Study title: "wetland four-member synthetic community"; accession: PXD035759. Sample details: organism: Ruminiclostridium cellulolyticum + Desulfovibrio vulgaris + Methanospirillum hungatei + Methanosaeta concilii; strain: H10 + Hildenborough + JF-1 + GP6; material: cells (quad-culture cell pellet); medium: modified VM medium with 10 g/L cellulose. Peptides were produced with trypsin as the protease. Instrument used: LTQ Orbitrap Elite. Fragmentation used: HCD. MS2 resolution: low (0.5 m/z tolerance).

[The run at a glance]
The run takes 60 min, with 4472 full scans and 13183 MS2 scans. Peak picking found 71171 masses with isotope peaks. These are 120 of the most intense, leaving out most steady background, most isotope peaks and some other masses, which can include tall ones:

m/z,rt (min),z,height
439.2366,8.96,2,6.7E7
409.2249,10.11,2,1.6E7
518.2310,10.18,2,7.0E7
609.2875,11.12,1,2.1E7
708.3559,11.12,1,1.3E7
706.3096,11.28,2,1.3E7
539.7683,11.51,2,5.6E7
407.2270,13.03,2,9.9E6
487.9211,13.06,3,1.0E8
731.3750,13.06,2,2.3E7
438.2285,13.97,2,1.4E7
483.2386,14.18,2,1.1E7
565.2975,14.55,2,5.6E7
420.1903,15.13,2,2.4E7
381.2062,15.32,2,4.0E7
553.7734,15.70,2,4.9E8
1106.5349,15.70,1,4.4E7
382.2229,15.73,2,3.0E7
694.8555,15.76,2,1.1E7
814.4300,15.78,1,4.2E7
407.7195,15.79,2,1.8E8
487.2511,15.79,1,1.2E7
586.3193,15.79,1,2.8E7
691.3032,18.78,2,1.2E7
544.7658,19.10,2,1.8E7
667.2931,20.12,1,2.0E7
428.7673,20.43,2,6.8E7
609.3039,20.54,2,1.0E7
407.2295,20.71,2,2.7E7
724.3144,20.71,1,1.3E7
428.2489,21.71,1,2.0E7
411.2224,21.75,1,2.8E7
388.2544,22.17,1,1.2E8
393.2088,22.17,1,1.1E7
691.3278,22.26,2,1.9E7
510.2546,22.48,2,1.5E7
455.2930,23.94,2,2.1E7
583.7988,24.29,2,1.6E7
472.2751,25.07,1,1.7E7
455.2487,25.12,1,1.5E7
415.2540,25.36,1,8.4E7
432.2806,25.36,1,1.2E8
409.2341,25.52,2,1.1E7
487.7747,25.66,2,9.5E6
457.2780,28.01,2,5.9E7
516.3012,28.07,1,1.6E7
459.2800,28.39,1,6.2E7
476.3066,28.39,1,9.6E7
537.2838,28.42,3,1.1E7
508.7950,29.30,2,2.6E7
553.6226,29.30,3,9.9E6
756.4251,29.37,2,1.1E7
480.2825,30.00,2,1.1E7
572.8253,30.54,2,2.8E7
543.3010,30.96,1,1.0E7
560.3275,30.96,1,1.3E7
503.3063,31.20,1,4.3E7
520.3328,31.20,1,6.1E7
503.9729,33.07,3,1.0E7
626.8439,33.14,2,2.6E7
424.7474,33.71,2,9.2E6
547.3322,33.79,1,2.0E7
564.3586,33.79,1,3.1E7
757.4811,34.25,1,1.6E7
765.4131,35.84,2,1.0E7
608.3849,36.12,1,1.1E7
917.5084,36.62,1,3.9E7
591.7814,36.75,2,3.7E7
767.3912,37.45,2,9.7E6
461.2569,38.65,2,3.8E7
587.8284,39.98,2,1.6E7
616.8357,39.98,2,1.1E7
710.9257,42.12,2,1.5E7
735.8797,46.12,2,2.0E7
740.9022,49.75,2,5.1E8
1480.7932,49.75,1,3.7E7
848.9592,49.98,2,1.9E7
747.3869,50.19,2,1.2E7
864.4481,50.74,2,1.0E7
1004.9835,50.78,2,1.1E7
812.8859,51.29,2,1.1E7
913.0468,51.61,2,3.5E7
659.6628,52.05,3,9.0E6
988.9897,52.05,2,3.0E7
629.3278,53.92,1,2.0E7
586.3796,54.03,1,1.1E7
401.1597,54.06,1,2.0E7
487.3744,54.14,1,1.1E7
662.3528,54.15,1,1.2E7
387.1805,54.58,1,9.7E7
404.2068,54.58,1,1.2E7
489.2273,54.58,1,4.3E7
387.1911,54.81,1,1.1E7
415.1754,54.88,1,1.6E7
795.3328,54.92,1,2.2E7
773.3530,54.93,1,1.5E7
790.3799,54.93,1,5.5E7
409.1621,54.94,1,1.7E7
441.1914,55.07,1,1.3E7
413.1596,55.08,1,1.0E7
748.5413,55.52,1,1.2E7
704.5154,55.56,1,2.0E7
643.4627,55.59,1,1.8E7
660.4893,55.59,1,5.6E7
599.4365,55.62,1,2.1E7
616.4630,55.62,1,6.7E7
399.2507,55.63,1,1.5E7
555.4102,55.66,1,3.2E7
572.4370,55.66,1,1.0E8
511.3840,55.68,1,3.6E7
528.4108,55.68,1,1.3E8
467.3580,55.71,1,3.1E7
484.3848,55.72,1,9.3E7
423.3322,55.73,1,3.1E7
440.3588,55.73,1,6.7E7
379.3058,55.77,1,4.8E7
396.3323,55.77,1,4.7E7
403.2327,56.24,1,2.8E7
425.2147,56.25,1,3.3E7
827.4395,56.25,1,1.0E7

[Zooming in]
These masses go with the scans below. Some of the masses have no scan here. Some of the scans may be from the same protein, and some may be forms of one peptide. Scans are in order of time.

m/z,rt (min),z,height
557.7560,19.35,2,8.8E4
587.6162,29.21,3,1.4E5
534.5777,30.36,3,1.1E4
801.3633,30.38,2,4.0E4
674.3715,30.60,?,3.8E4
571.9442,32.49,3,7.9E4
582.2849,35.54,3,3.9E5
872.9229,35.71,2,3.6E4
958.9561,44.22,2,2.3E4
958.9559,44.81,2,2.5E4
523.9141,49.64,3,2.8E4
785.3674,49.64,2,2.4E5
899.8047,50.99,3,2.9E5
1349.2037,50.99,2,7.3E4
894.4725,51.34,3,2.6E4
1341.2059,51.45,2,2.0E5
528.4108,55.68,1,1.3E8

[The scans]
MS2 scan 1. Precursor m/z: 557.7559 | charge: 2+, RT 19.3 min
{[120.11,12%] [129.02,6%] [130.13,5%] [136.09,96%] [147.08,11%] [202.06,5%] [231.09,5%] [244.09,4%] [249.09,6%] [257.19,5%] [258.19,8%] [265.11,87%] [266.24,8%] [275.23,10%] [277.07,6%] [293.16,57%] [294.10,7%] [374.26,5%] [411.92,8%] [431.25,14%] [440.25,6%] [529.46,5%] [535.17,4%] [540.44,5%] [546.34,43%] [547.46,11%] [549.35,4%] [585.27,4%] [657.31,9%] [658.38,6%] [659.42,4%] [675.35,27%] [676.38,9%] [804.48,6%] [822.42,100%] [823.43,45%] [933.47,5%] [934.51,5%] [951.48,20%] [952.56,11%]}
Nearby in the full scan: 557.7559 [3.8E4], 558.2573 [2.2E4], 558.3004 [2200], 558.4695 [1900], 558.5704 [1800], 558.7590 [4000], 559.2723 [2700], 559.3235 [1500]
Best hit: YEFEN[Deamidated]GVQK - 99%
From: cellulase (man26A, Q0PRN0)
Marked peaks:
imm(F): 120.11
y1: 147.08
y2-18: 257.19
y2-17: 258.19
a2: 265.11
y2: 275.23
b2: 293.16
y3: 374.26
y7^2: 411.92
y4: 431.25
b3: 440.25
y5: 546.34
y5 iso1: 547.46
y6-18: 657.31
y6: 675.35
y6 iso1: 676.38
y7-18: 804.48
y7: 822.42
y7 iso1: 823.43
y8-18: 933.47
y8-17: 934.51
y8: 951.48
y8 iso1: 952.56

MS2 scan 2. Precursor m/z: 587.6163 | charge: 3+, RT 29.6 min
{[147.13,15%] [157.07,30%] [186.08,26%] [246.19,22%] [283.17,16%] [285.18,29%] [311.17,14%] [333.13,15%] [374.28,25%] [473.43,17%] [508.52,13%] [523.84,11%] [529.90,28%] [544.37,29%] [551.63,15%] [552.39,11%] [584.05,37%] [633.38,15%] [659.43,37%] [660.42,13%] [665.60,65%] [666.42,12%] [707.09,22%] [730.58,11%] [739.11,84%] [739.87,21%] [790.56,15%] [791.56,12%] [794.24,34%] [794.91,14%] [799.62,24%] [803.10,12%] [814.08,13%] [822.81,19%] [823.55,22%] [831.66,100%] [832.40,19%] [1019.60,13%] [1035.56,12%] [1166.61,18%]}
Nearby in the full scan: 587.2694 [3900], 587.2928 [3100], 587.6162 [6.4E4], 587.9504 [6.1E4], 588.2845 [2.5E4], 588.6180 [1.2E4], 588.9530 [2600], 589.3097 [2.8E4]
Best hit: VGQFYM[Oxidation]DNMDAVKVK - 75%; or VGQFYMDNM[Oxidation]DAVKVK - 20%
The site of the modification is ambiguous.
From: Extracellular solute-binding protein family 1 (Ccel_2112, B8I424)
Marked peaks, taking the likeliest candidate:
y1: 147.13
b2: 157.07
y2: 246.19
b3: 285.18
y3: 374.28
y4: 473.43
y5: 544.37
b9^2: 551.63
y10^2: 584.05
y6: 659.43
y6 iso1: 660.42
y11^2: 665.60
y12^2: 739.11
y7: 790.56
y13^2: 803.10
y14^2: 831.66
y9: 1019.60
y10: 1166.61

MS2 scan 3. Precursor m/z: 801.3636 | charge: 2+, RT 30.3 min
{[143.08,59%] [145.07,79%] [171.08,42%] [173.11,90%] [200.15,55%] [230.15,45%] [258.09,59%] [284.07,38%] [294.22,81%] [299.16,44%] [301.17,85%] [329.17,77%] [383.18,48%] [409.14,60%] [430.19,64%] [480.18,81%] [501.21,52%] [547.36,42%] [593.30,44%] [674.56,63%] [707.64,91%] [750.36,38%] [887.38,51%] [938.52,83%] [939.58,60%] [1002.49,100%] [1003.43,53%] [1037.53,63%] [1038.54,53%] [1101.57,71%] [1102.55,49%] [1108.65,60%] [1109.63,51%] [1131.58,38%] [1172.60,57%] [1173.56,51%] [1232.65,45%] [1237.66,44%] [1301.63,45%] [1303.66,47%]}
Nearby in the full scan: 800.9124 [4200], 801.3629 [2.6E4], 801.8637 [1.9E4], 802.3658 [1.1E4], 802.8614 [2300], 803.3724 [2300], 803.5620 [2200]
Best hit: TAQEAVDFM[Oxidation]IADM[Oxidation]K - 99%
From: Extracellular solute-binding protein family 1 (Ccel_2112, B8I424)
Marked peaks:
a2: 145.07
b2: 173.11
y2: 294.22
b3: 301.17
y3: 409.14
b4: 430.19
y4: 480.18
b5: 501.21
y5: 593.30
y7: 887.38
y8: 1002.49
y8 iso1: 1003.43
y9: 1101.57
y9 iso1: 1102.55
y10: 1172.60
y10 iso1: 1173.56
y11: 1301.63

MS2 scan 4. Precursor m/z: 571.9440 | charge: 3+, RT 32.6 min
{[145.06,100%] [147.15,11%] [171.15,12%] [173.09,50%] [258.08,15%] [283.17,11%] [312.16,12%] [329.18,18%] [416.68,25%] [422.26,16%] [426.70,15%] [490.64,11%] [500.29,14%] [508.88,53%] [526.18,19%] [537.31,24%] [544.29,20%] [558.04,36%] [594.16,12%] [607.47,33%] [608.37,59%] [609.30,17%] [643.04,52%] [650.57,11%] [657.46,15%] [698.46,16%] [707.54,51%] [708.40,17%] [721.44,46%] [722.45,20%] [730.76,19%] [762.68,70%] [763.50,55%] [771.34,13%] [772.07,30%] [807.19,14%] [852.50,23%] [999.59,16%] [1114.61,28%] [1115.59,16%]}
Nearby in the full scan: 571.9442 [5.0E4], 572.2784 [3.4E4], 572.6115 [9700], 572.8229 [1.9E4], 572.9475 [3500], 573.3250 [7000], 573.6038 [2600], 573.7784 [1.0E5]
Compared with scan 3, this peptide measures about 112.10 Da heavier. Recurring here: scan 3's b2. Moved by the same mass: scan 3's y7 to 999.59 (y8 here), y8 to 1114.61 (y9 here).
Best hit: TAQEAVDFMIADM[Oxidation]KK - 99%
From: Extracellular solute-binding protein family 1 (Ccel_2112, B8I424)
Marked peaks:
a2: 145.06
y1: 147.15
b2: 173.09
b3-18: 283.17
y3: 422.26
y7^2: 426.70
y8^2: 500.29
y4: 537.31
y9^2: 558.04
y10^2: 607.47
y5: 608.37
y5 iso1: 609.30
y11^2: 643.04
y12-18^2: 698.46
y12^2: 707.54
y6: 721.44
y6 iso1: 722.45
y13^2: 771.34
y14^2: 807.19
y7: 852.50
y8: 999.59
y9: 1114.61
y9 iso1: 1115.59

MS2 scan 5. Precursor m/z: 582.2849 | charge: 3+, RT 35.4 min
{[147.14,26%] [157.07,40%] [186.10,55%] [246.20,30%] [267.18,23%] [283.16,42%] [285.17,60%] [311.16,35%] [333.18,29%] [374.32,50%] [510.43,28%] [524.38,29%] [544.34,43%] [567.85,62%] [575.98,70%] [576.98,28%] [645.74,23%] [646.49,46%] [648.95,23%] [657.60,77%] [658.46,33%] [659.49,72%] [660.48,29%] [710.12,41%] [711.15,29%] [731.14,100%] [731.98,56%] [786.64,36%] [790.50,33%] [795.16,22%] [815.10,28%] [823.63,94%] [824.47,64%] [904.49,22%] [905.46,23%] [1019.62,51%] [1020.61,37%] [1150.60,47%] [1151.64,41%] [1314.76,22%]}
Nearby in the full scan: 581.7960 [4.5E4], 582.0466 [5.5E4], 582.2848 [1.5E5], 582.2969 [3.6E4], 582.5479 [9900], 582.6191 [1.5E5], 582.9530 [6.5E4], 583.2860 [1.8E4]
Best hit: VGQFYMDNMDAVKVK - 99%
From: Extracellular solute-binding protein family 1 (Ccel_2112, B8I424)
Marked peaks:
y1: 147.14
b2: 157.07
y2: 246.20
b3-18: 267.18
b3: 285.17
y3: 374.32
y9^2: 510.43
y13-18^3: 524.38
y5: 544.34
y10^2: 575.98
y11^2: 657.60
y6: 659.49
y6 iso1: 660.48
y12^2: 731.14
y7: 790.50
y13^2: 795.16
y14^2: 823.63
y8: 904.49
y9: 1019.62
y9 iso1: 1020.61
y10: 1150.60
y10 iso1: 1151.64

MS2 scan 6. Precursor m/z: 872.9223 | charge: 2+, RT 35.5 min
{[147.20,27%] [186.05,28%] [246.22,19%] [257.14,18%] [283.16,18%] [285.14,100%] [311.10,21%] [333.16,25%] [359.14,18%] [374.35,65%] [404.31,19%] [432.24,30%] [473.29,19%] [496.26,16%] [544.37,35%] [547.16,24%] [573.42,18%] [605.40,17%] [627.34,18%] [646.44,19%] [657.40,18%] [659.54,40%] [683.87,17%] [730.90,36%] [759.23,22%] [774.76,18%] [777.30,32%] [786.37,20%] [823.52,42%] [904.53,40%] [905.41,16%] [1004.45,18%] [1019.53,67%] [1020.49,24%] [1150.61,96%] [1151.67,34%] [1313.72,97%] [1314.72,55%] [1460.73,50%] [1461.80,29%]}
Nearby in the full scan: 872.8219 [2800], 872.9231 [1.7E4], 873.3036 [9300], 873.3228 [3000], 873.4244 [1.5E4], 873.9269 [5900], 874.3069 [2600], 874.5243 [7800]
The same neutral mass as scan 5, at another charge and at about the same time. The peaks in common include scan 5's y5, y6, y8, y9, y10, y11^2, y12^2 and y14^2.
Best hit: VGQFYMDNMDAVKVK - 99%
From: Extracellular solute-binding protein family 1 (Ccel_2112, B8I424)
Marked peaks:
y1: 147.20
y2: 246.22
a3: 257.14
b3: 285.14
y3: 374.35
a4: 404.31
b4: 432.24
y4: 473.29
y5: 544.37
y11^2: 657.40
y6: 659.54
y12^2: 730.90
y14^2: 823.52
y8: 904.53
y8 iso1: 905.41
y9: 1019.53
y9 iso1: 1020.49
y10: 1150.61
y10 iso1: 1151.67
y11: 1313.72
y11 iso1: 1314.72
y12: 1460.73
y12 iso1: 1461.80

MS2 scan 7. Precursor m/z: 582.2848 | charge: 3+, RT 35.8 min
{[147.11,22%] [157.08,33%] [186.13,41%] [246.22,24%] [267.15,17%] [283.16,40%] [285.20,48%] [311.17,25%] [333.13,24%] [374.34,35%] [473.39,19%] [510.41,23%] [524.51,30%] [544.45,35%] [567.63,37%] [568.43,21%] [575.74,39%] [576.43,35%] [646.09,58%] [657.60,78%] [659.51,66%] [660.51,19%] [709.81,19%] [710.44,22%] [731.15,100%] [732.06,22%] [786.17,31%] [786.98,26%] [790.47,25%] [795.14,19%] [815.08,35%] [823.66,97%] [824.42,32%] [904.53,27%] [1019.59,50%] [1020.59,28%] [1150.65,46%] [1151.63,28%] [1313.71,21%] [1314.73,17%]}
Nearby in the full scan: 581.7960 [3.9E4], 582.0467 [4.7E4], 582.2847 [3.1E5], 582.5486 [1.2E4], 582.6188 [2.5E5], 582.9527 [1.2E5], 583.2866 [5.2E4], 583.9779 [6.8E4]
Same precursor as scan 5 and at about the same time. Shared peaks include that scan's y9, y9^2, y10, y10^2, y11^2, y12^2, y13^2 and y14^2.
Best hit: VGQFYMDNMDAVKVK - 99%
From: Extracellular solute-binding protein family 1 (Ccel_2112, B8I424)
Marked peaks:
y1: 147.11
b2: 157.08
y2: 246.22
b3-18: 267.15
b3: 285.20
y3: 374.34
y4: 473.39
y9^2: 510.41
y5: 544.45
y10^2: 575.74
y11^2: 657.60
y6: 659.51
y6 iso1: 660.51
y12^2: 731.15
y7: 790.47
y13^2: 795.14
y14^2: 823.66
y8: 904.53
y9: 1019.59
y9 iso1: 1020.59
y10: 1150.65
y10 iso1: 1151.63
y11: 1313.71
y11 iso1: 1314.73

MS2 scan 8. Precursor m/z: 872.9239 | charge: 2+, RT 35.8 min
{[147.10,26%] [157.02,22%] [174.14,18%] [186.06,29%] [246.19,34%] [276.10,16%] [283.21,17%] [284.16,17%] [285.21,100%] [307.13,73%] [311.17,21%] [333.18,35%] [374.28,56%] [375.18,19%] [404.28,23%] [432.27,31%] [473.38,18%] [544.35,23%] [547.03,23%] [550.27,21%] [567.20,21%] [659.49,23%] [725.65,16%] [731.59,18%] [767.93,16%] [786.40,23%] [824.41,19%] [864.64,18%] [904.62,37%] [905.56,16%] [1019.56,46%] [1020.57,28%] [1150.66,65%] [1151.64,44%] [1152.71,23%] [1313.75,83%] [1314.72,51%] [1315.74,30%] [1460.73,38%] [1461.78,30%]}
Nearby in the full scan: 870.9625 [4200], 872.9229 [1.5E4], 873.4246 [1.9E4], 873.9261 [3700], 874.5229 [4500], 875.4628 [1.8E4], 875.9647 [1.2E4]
Same neutral mass as scan 5, at another charge and at about the same time. Shared peaks include that scan's y1, y2, y3, y5, y6, y8, y9 and y10.
Best hit: VGQFYMDNMDAVKVK - 99%
From: Extracellular solute-binding protein family 1 (Ccel_2112, B8I424)
Marked peaks:
y1: 147.10
b2: 157.02
y2: 246.19
b3: 285.21
y3: 374.28
y3 iso1: 375.18
a4: 404.28
b4: 432.27
y4: 473.38
y5: 544.35
y6: 659.49
b7-17: 824.41
y8: 904.62
y8 iso1: 905.56
y9: 1019.56
y9 iso1: 1020.57
y10: 1150.66
y10 iso1: 1151.64
y11: 1313.75
y11 iso1: 1314.72
y12: 1460.73
y12 iso1: 1461.78

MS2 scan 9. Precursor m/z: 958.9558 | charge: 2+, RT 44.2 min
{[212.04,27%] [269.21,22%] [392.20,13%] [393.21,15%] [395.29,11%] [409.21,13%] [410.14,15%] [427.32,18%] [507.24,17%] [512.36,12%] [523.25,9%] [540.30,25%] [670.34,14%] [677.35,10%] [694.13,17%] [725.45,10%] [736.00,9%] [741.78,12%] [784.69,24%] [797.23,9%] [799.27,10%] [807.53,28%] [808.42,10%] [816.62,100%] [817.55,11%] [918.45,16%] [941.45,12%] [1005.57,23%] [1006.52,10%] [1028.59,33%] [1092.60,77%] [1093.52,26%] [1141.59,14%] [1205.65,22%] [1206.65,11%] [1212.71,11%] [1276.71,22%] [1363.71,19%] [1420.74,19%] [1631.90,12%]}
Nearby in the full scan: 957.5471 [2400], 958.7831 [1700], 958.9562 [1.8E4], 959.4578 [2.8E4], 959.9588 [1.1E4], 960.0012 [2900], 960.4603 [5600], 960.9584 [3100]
Best hit: DGLPNGSAISSTFYNM[Oxidation]VK - 99%
From: cellulase (man26A, Q0PRN0)
Marked peaks:
y3: 393.21
y4: 507.24
y5: 670.34
b9-18 or y15-18^2: 807.53
y15^2: 816.62
y7: 918.45
y8: 1005.57
y8 iso1: 1006.52
y9: 1092.60
y9 iso1: 1093.52
y10: 1205.65
y10 iso1: 1206.65
y11: 1276.71
y12: 1363.71
y13: 1420.74
y15: 1631.90

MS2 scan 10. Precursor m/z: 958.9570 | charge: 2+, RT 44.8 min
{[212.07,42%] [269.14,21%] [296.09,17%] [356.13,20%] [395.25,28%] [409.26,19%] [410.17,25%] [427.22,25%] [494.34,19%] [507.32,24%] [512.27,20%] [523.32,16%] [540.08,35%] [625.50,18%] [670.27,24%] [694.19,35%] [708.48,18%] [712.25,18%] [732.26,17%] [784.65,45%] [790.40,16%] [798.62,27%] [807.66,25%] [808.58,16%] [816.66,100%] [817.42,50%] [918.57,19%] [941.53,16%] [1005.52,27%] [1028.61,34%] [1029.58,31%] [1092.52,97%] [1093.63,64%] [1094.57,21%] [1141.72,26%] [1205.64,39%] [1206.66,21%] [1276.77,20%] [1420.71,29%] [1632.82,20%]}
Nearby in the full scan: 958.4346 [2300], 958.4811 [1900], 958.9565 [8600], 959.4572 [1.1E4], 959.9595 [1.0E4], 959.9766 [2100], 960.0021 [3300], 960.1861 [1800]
Same precursor as scan 9. Recurring here: that scan's y5, y7, y8, y9, y10, y11, y13 and y15^2.
Best hit: DGLPNGSAISSTFYNM[Oxidation]VK - 99%
From: cellulase (man26A, Q0PRN0)
Marked peaks:
b3-17: 269.14
y4: 507.32
y5: 670.27
b8: 712.25
y15-18^2: 807.66
y15^2: 816.66
y7: 918.57
y8: 1005.52
y9: 1092.52
y9 iso1: 1093.63
y10: 1205.64
y10 iso1: 1206.66
y11: 1276.77
y13: 1420.71

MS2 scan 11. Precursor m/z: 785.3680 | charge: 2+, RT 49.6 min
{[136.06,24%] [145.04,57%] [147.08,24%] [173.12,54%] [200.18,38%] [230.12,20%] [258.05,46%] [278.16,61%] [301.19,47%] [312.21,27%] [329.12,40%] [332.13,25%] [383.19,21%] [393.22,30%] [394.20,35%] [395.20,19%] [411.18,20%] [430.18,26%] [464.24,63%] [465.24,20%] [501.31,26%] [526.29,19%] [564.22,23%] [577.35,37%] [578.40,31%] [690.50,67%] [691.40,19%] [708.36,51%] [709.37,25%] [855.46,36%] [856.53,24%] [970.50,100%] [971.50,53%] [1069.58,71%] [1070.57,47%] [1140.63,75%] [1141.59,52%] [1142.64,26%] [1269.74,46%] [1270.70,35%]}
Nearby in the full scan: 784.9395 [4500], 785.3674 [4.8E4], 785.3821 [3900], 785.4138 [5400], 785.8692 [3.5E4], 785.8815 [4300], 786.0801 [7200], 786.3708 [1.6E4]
Relative to scan 3, the neutral mass is about 31.99 Da lighter. Shared peaks include scan 3's b2, b3, b4 and b5. Moved by the same mass: scan 3's y7 to 855.46, y8 to 970.50, y9 to 1069.58, y10 to 1140.63, y11 to 1269.74.
Best hit: TAQEAVDFMIADMK - 99%
From: Extracellular solute-binding protein family 1 (Ccel_2112, B8I424)
Marked peaks:
a2: 145.04
y1: 147.08
b2: 173.12
y2: 278.16
b3: 301.19
y3: 393.22
b4: 430.18
y4: 464.24
y4 iso1: 465.24
b5: 501.31
y9-18^2: 526.29
y5: 577.35
y6: 708.36
y6 iso1: 709.37
y7: 855.46
y7 iso1: 856.53
y8: 970.50
y8 iso1: 971.50
y9: 1069.58
y9 iso1: 1070.57
y10: 1140.63
y10 iso1: 1141.59
y11: 1269.74
y11 iso1: 1270.70

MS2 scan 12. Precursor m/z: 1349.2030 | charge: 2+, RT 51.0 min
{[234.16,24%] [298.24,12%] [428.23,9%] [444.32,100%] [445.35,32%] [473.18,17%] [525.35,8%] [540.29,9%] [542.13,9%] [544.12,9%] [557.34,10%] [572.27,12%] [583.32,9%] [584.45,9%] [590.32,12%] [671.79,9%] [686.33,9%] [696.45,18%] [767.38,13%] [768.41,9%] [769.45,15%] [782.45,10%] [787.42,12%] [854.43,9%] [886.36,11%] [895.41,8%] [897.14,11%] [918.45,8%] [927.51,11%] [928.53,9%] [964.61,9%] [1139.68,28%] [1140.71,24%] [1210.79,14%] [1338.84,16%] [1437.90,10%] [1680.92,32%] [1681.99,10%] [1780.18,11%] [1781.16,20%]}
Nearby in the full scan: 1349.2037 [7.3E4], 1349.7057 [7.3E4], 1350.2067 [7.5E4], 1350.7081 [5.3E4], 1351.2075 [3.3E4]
Best hit: EM[Oxidation]VDVNTIVGDAVQAPDGTVIIPISK - 90%
From: Sporulation protein YtfJ (Ccel_1744, B8I2V2)
Marked peaks:
y2: 234.16
y4: 444.32
y4 iso1: 445.35
b4-18: 473.18
y5-17: 540.29
y5: 557.34
b5-18: 572.27
b5: 590.32
b6-18: 686.33
y7: 769.45
b7-18: 787.42
b8: 918.45
y9: 927.51
y11: 1139.68
y11 iso1: 1140.71
y12: 1210.79
y13: 1338.84
y14: 1437.90
y17: 1680.92
y17 iso1: 1681.99
y18: 1780.18

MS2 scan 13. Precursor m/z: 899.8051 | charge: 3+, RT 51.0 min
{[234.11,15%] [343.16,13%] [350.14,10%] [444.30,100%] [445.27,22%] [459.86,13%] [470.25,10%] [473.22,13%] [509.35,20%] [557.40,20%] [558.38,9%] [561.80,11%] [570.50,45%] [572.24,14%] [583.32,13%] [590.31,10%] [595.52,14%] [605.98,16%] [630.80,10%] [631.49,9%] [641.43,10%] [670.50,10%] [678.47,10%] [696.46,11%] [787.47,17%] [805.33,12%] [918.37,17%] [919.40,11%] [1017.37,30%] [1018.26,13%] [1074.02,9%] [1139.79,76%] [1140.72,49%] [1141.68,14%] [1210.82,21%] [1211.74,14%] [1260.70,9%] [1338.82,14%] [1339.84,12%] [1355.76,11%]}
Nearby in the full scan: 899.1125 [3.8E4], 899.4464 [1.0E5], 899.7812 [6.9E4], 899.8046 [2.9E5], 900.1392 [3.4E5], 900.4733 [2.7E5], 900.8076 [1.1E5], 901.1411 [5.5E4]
The same neutral mass as scan 12, at another charge and at about the same time. The peaks in common include that scan's b5, b8, y2, y4, y5, y11, y12 and y13.
Best hit: EM[Oxidation]VDVNTIVGDAVQAPDGTVIIPISK - 99%
From: Sporulation protein YtfJ (Ccel_1744, B8I2V2)
Marked peaks:
y2: 234.11
y4: 444.30
y4 iso1: 445.27
b8^2: 459.86
b4-18: 473.22
b9^2: 509.35
y5: 557.40
y5 iso1: 558.38
y11^2: 570.50
b5-18: 572.24
b5: 590.31
b11^2: 595.52
y12^2: 605.98
y6: 670.50
b7-18: 787.47
b7: 805.33
b8: 918.37
b8 iso1: 919.40
b9: 1017.37
b9 iso1: 1018.26
y11: 1139.79
y11 iso1: 1140.72
y12: 1210.82
y12 iso1: 1211.74
b12: 1260.70
y13: 1338.82
y13 iso1: 1339.84

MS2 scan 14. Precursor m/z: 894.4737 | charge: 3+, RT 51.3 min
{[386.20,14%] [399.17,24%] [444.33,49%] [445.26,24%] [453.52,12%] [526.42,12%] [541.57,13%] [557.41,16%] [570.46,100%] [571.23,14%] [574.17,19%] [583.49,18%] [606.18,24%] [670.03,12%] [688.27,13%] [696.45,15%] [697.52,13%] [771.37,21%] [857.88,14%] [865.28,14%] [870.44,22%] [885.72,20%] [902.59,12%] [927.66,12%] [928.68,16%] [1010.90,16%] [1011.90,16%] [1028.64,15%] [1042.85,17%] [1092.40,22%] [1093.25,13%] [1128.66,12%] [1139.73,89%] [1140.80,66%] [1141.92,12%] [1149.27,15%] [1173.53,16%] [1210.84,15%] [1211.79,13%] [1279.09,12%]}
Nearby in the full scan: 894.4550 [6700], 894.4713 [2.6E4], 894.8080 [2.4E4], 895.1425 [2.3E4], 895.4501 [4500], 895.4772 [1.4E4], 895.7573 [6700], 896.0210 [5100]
Relative to scan 12, the neutral mass is about 15.99 Da lighter. Recurring here: scan 12's y4, y5, y9, y11 and y12. Moved by the same mass: that scan's b5 to 574.17, b8 to 902.59.
Best hit: EMVDVNTIVGDAVQAPDGTVIIPISK - 90%
From: Sporulation protein YtfJ (Ccel_1744, B8I2V2)
Marked peaks:
y4: 444.33
y5: 557.41
y11^2: 570.46
b5: 574.17
y12^2: 606.18
y13^2: 670.03
b6: 688.27
b7-18: 771.37
y8: 870.44
b8: 902.59
y9: 927.66
y10: 1042.85
y11: 1139.73
y11 iso1: 1140.80
b11: 1173.53
y12: 1210.84
y12 iso1: 1211.79

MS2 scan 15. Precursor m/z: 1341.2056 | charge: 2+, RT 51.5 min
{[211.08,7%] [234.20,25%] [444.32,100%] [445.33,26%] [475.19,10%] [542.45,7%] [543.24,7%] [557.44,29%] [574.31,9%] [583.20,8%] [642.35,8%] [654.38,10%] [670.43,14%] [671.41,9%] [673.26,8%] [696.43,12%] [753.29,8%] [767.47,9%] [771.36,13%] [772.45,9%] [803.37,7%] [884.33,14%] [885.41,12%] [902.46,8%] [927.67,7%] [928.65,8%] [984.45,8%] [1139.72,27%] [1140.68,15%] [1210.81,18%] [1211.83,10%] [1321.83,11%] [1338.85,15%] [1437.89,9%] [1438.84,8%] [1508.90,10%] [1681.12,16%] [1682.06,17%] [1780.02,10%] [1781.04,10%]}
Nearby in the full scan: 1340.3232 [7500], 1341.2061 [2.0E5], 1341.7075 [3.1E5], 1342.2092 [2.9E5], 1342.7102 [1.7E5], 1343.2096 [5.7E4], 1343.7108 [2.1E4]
The same neutral mass as scan 14, in a different charge state and at about the same time. Shared peaks include that scan's b5, b8, y4, y5, y9, y11 and y12.
Best hit: EMVDVNTIVGDAVQAPDGTVIIPISK - 99%
From: Sporulation protein YtfJ (Ccel_1744, B8I2V2)
Marked peaks:
y2: 234.20
y4: 444.32
y4 iso1: 445.33
b4: 475.19
y5: 557.44
b5: 574.31
y6 or b6-18: 670.43
b7-18: 771.36
y16-18^2: 803.37
b8-18: 884.33
b8: 902.46
y9: 927.67
b9-17: 984.45
y11: 1139.72
y11 iso1: 1140.68
y12: 1210.81
y12 iso1: 1211.83
y13-17: 1321.83
y13: 1338.85
y14: 1437.89
y14 iso1: 1438.84
y15: 1508.90
y17: 1681.12
y17 iso1: 1682.06
y18: 1780.02
y18 iso1: 1781.04

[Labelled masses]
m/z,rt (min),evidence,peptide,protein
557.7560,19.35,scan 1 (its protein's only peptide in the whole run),YEFEN[Deamidated]GVQK,man26A (rests on one peptide)
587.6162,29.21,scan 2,VGQFYM[Oxidation]DNMDAVKVK (site uncertain),Extracellular solute-binding protein family 1 (B8I424)
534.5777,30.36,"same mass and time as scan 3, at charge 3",TAQEAVDFM[Oxidation]IADM[Oxidation]K,Extracellular solute-binding protein family 1 (B8I424)
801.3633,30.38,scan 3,TAQEAVDFM[Oxidation]IADM[Oxidation]K,Extracellular solute-binding protein family 1 (B8I424)
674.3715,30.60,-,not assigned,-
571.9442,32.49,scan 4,TAQEAVDFMIADM[Oxidation]KK,Extracellular solute-binding protein family 1 (B8I424)
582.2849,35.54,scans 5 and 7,VGQFYMDNMDAVKVK,Extracellular solute-binding protein family 1 (B8I424)
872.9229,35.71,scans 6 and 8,VGQFYMDNMDAVKVK,Extracellular solute-binding protein family 1 (B8I424)
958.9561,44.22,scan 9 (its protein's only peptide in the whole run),DGLPNGSAISSTFYNM[Oxidation]VK,man26A (rests on one peptide)
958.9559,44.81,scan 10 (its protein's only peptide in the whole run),DGLPNGSAISSTFYNM[Oxidation]VK,man26A (rests on one peptide)
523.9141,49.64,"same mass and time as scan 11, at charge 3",TAQEAVDFMIADMK,Extracellular solute-binding protein family 1 (B8I424)
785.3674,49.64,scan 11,TAQEAVDFMIADMK,Extracellular solute-binding protein family 1 (B8I424)
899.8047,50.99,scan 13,EM[Oxidation]VDVNTIVGDAVQAPDGTVIIPISK,Sporulation protein YtfJ (B8I2V2)
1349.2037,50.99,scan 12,EM[Oxidation]VDVNTIVGDAVQAPDGTVIIPISK,Sporulation protein YtfJ (B8I2V2)
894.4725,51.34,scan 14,EMVDVNTIVGDAVQAPDGTVIIPISK,Sporulation protein YtfJ (B8I2V2)
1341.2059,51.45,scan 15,EMVDVNTIVGDAVQAPDGTVIIPISK,Sporulation protein YtfJ (B8I2V2)
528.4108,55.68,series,"probably an ethoxylated polymer, in a series 44.026 Da apart in neutral mass",-

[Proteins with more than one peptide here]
- Scans 1, 9 and 10: 2 peptides of cellulase (man26A, Q0PRN0). These scans cover residues 39-47 and 412-429 of its 577 residues.
- Scans 2, 3, 4, 5, 6, 7, 8 and 11: 3 peptides of Extracellular solute-binding protein family 1 (Ccel_2112, B8I424). These scans cover residues 390-404 and 429-443 of its 449 residues.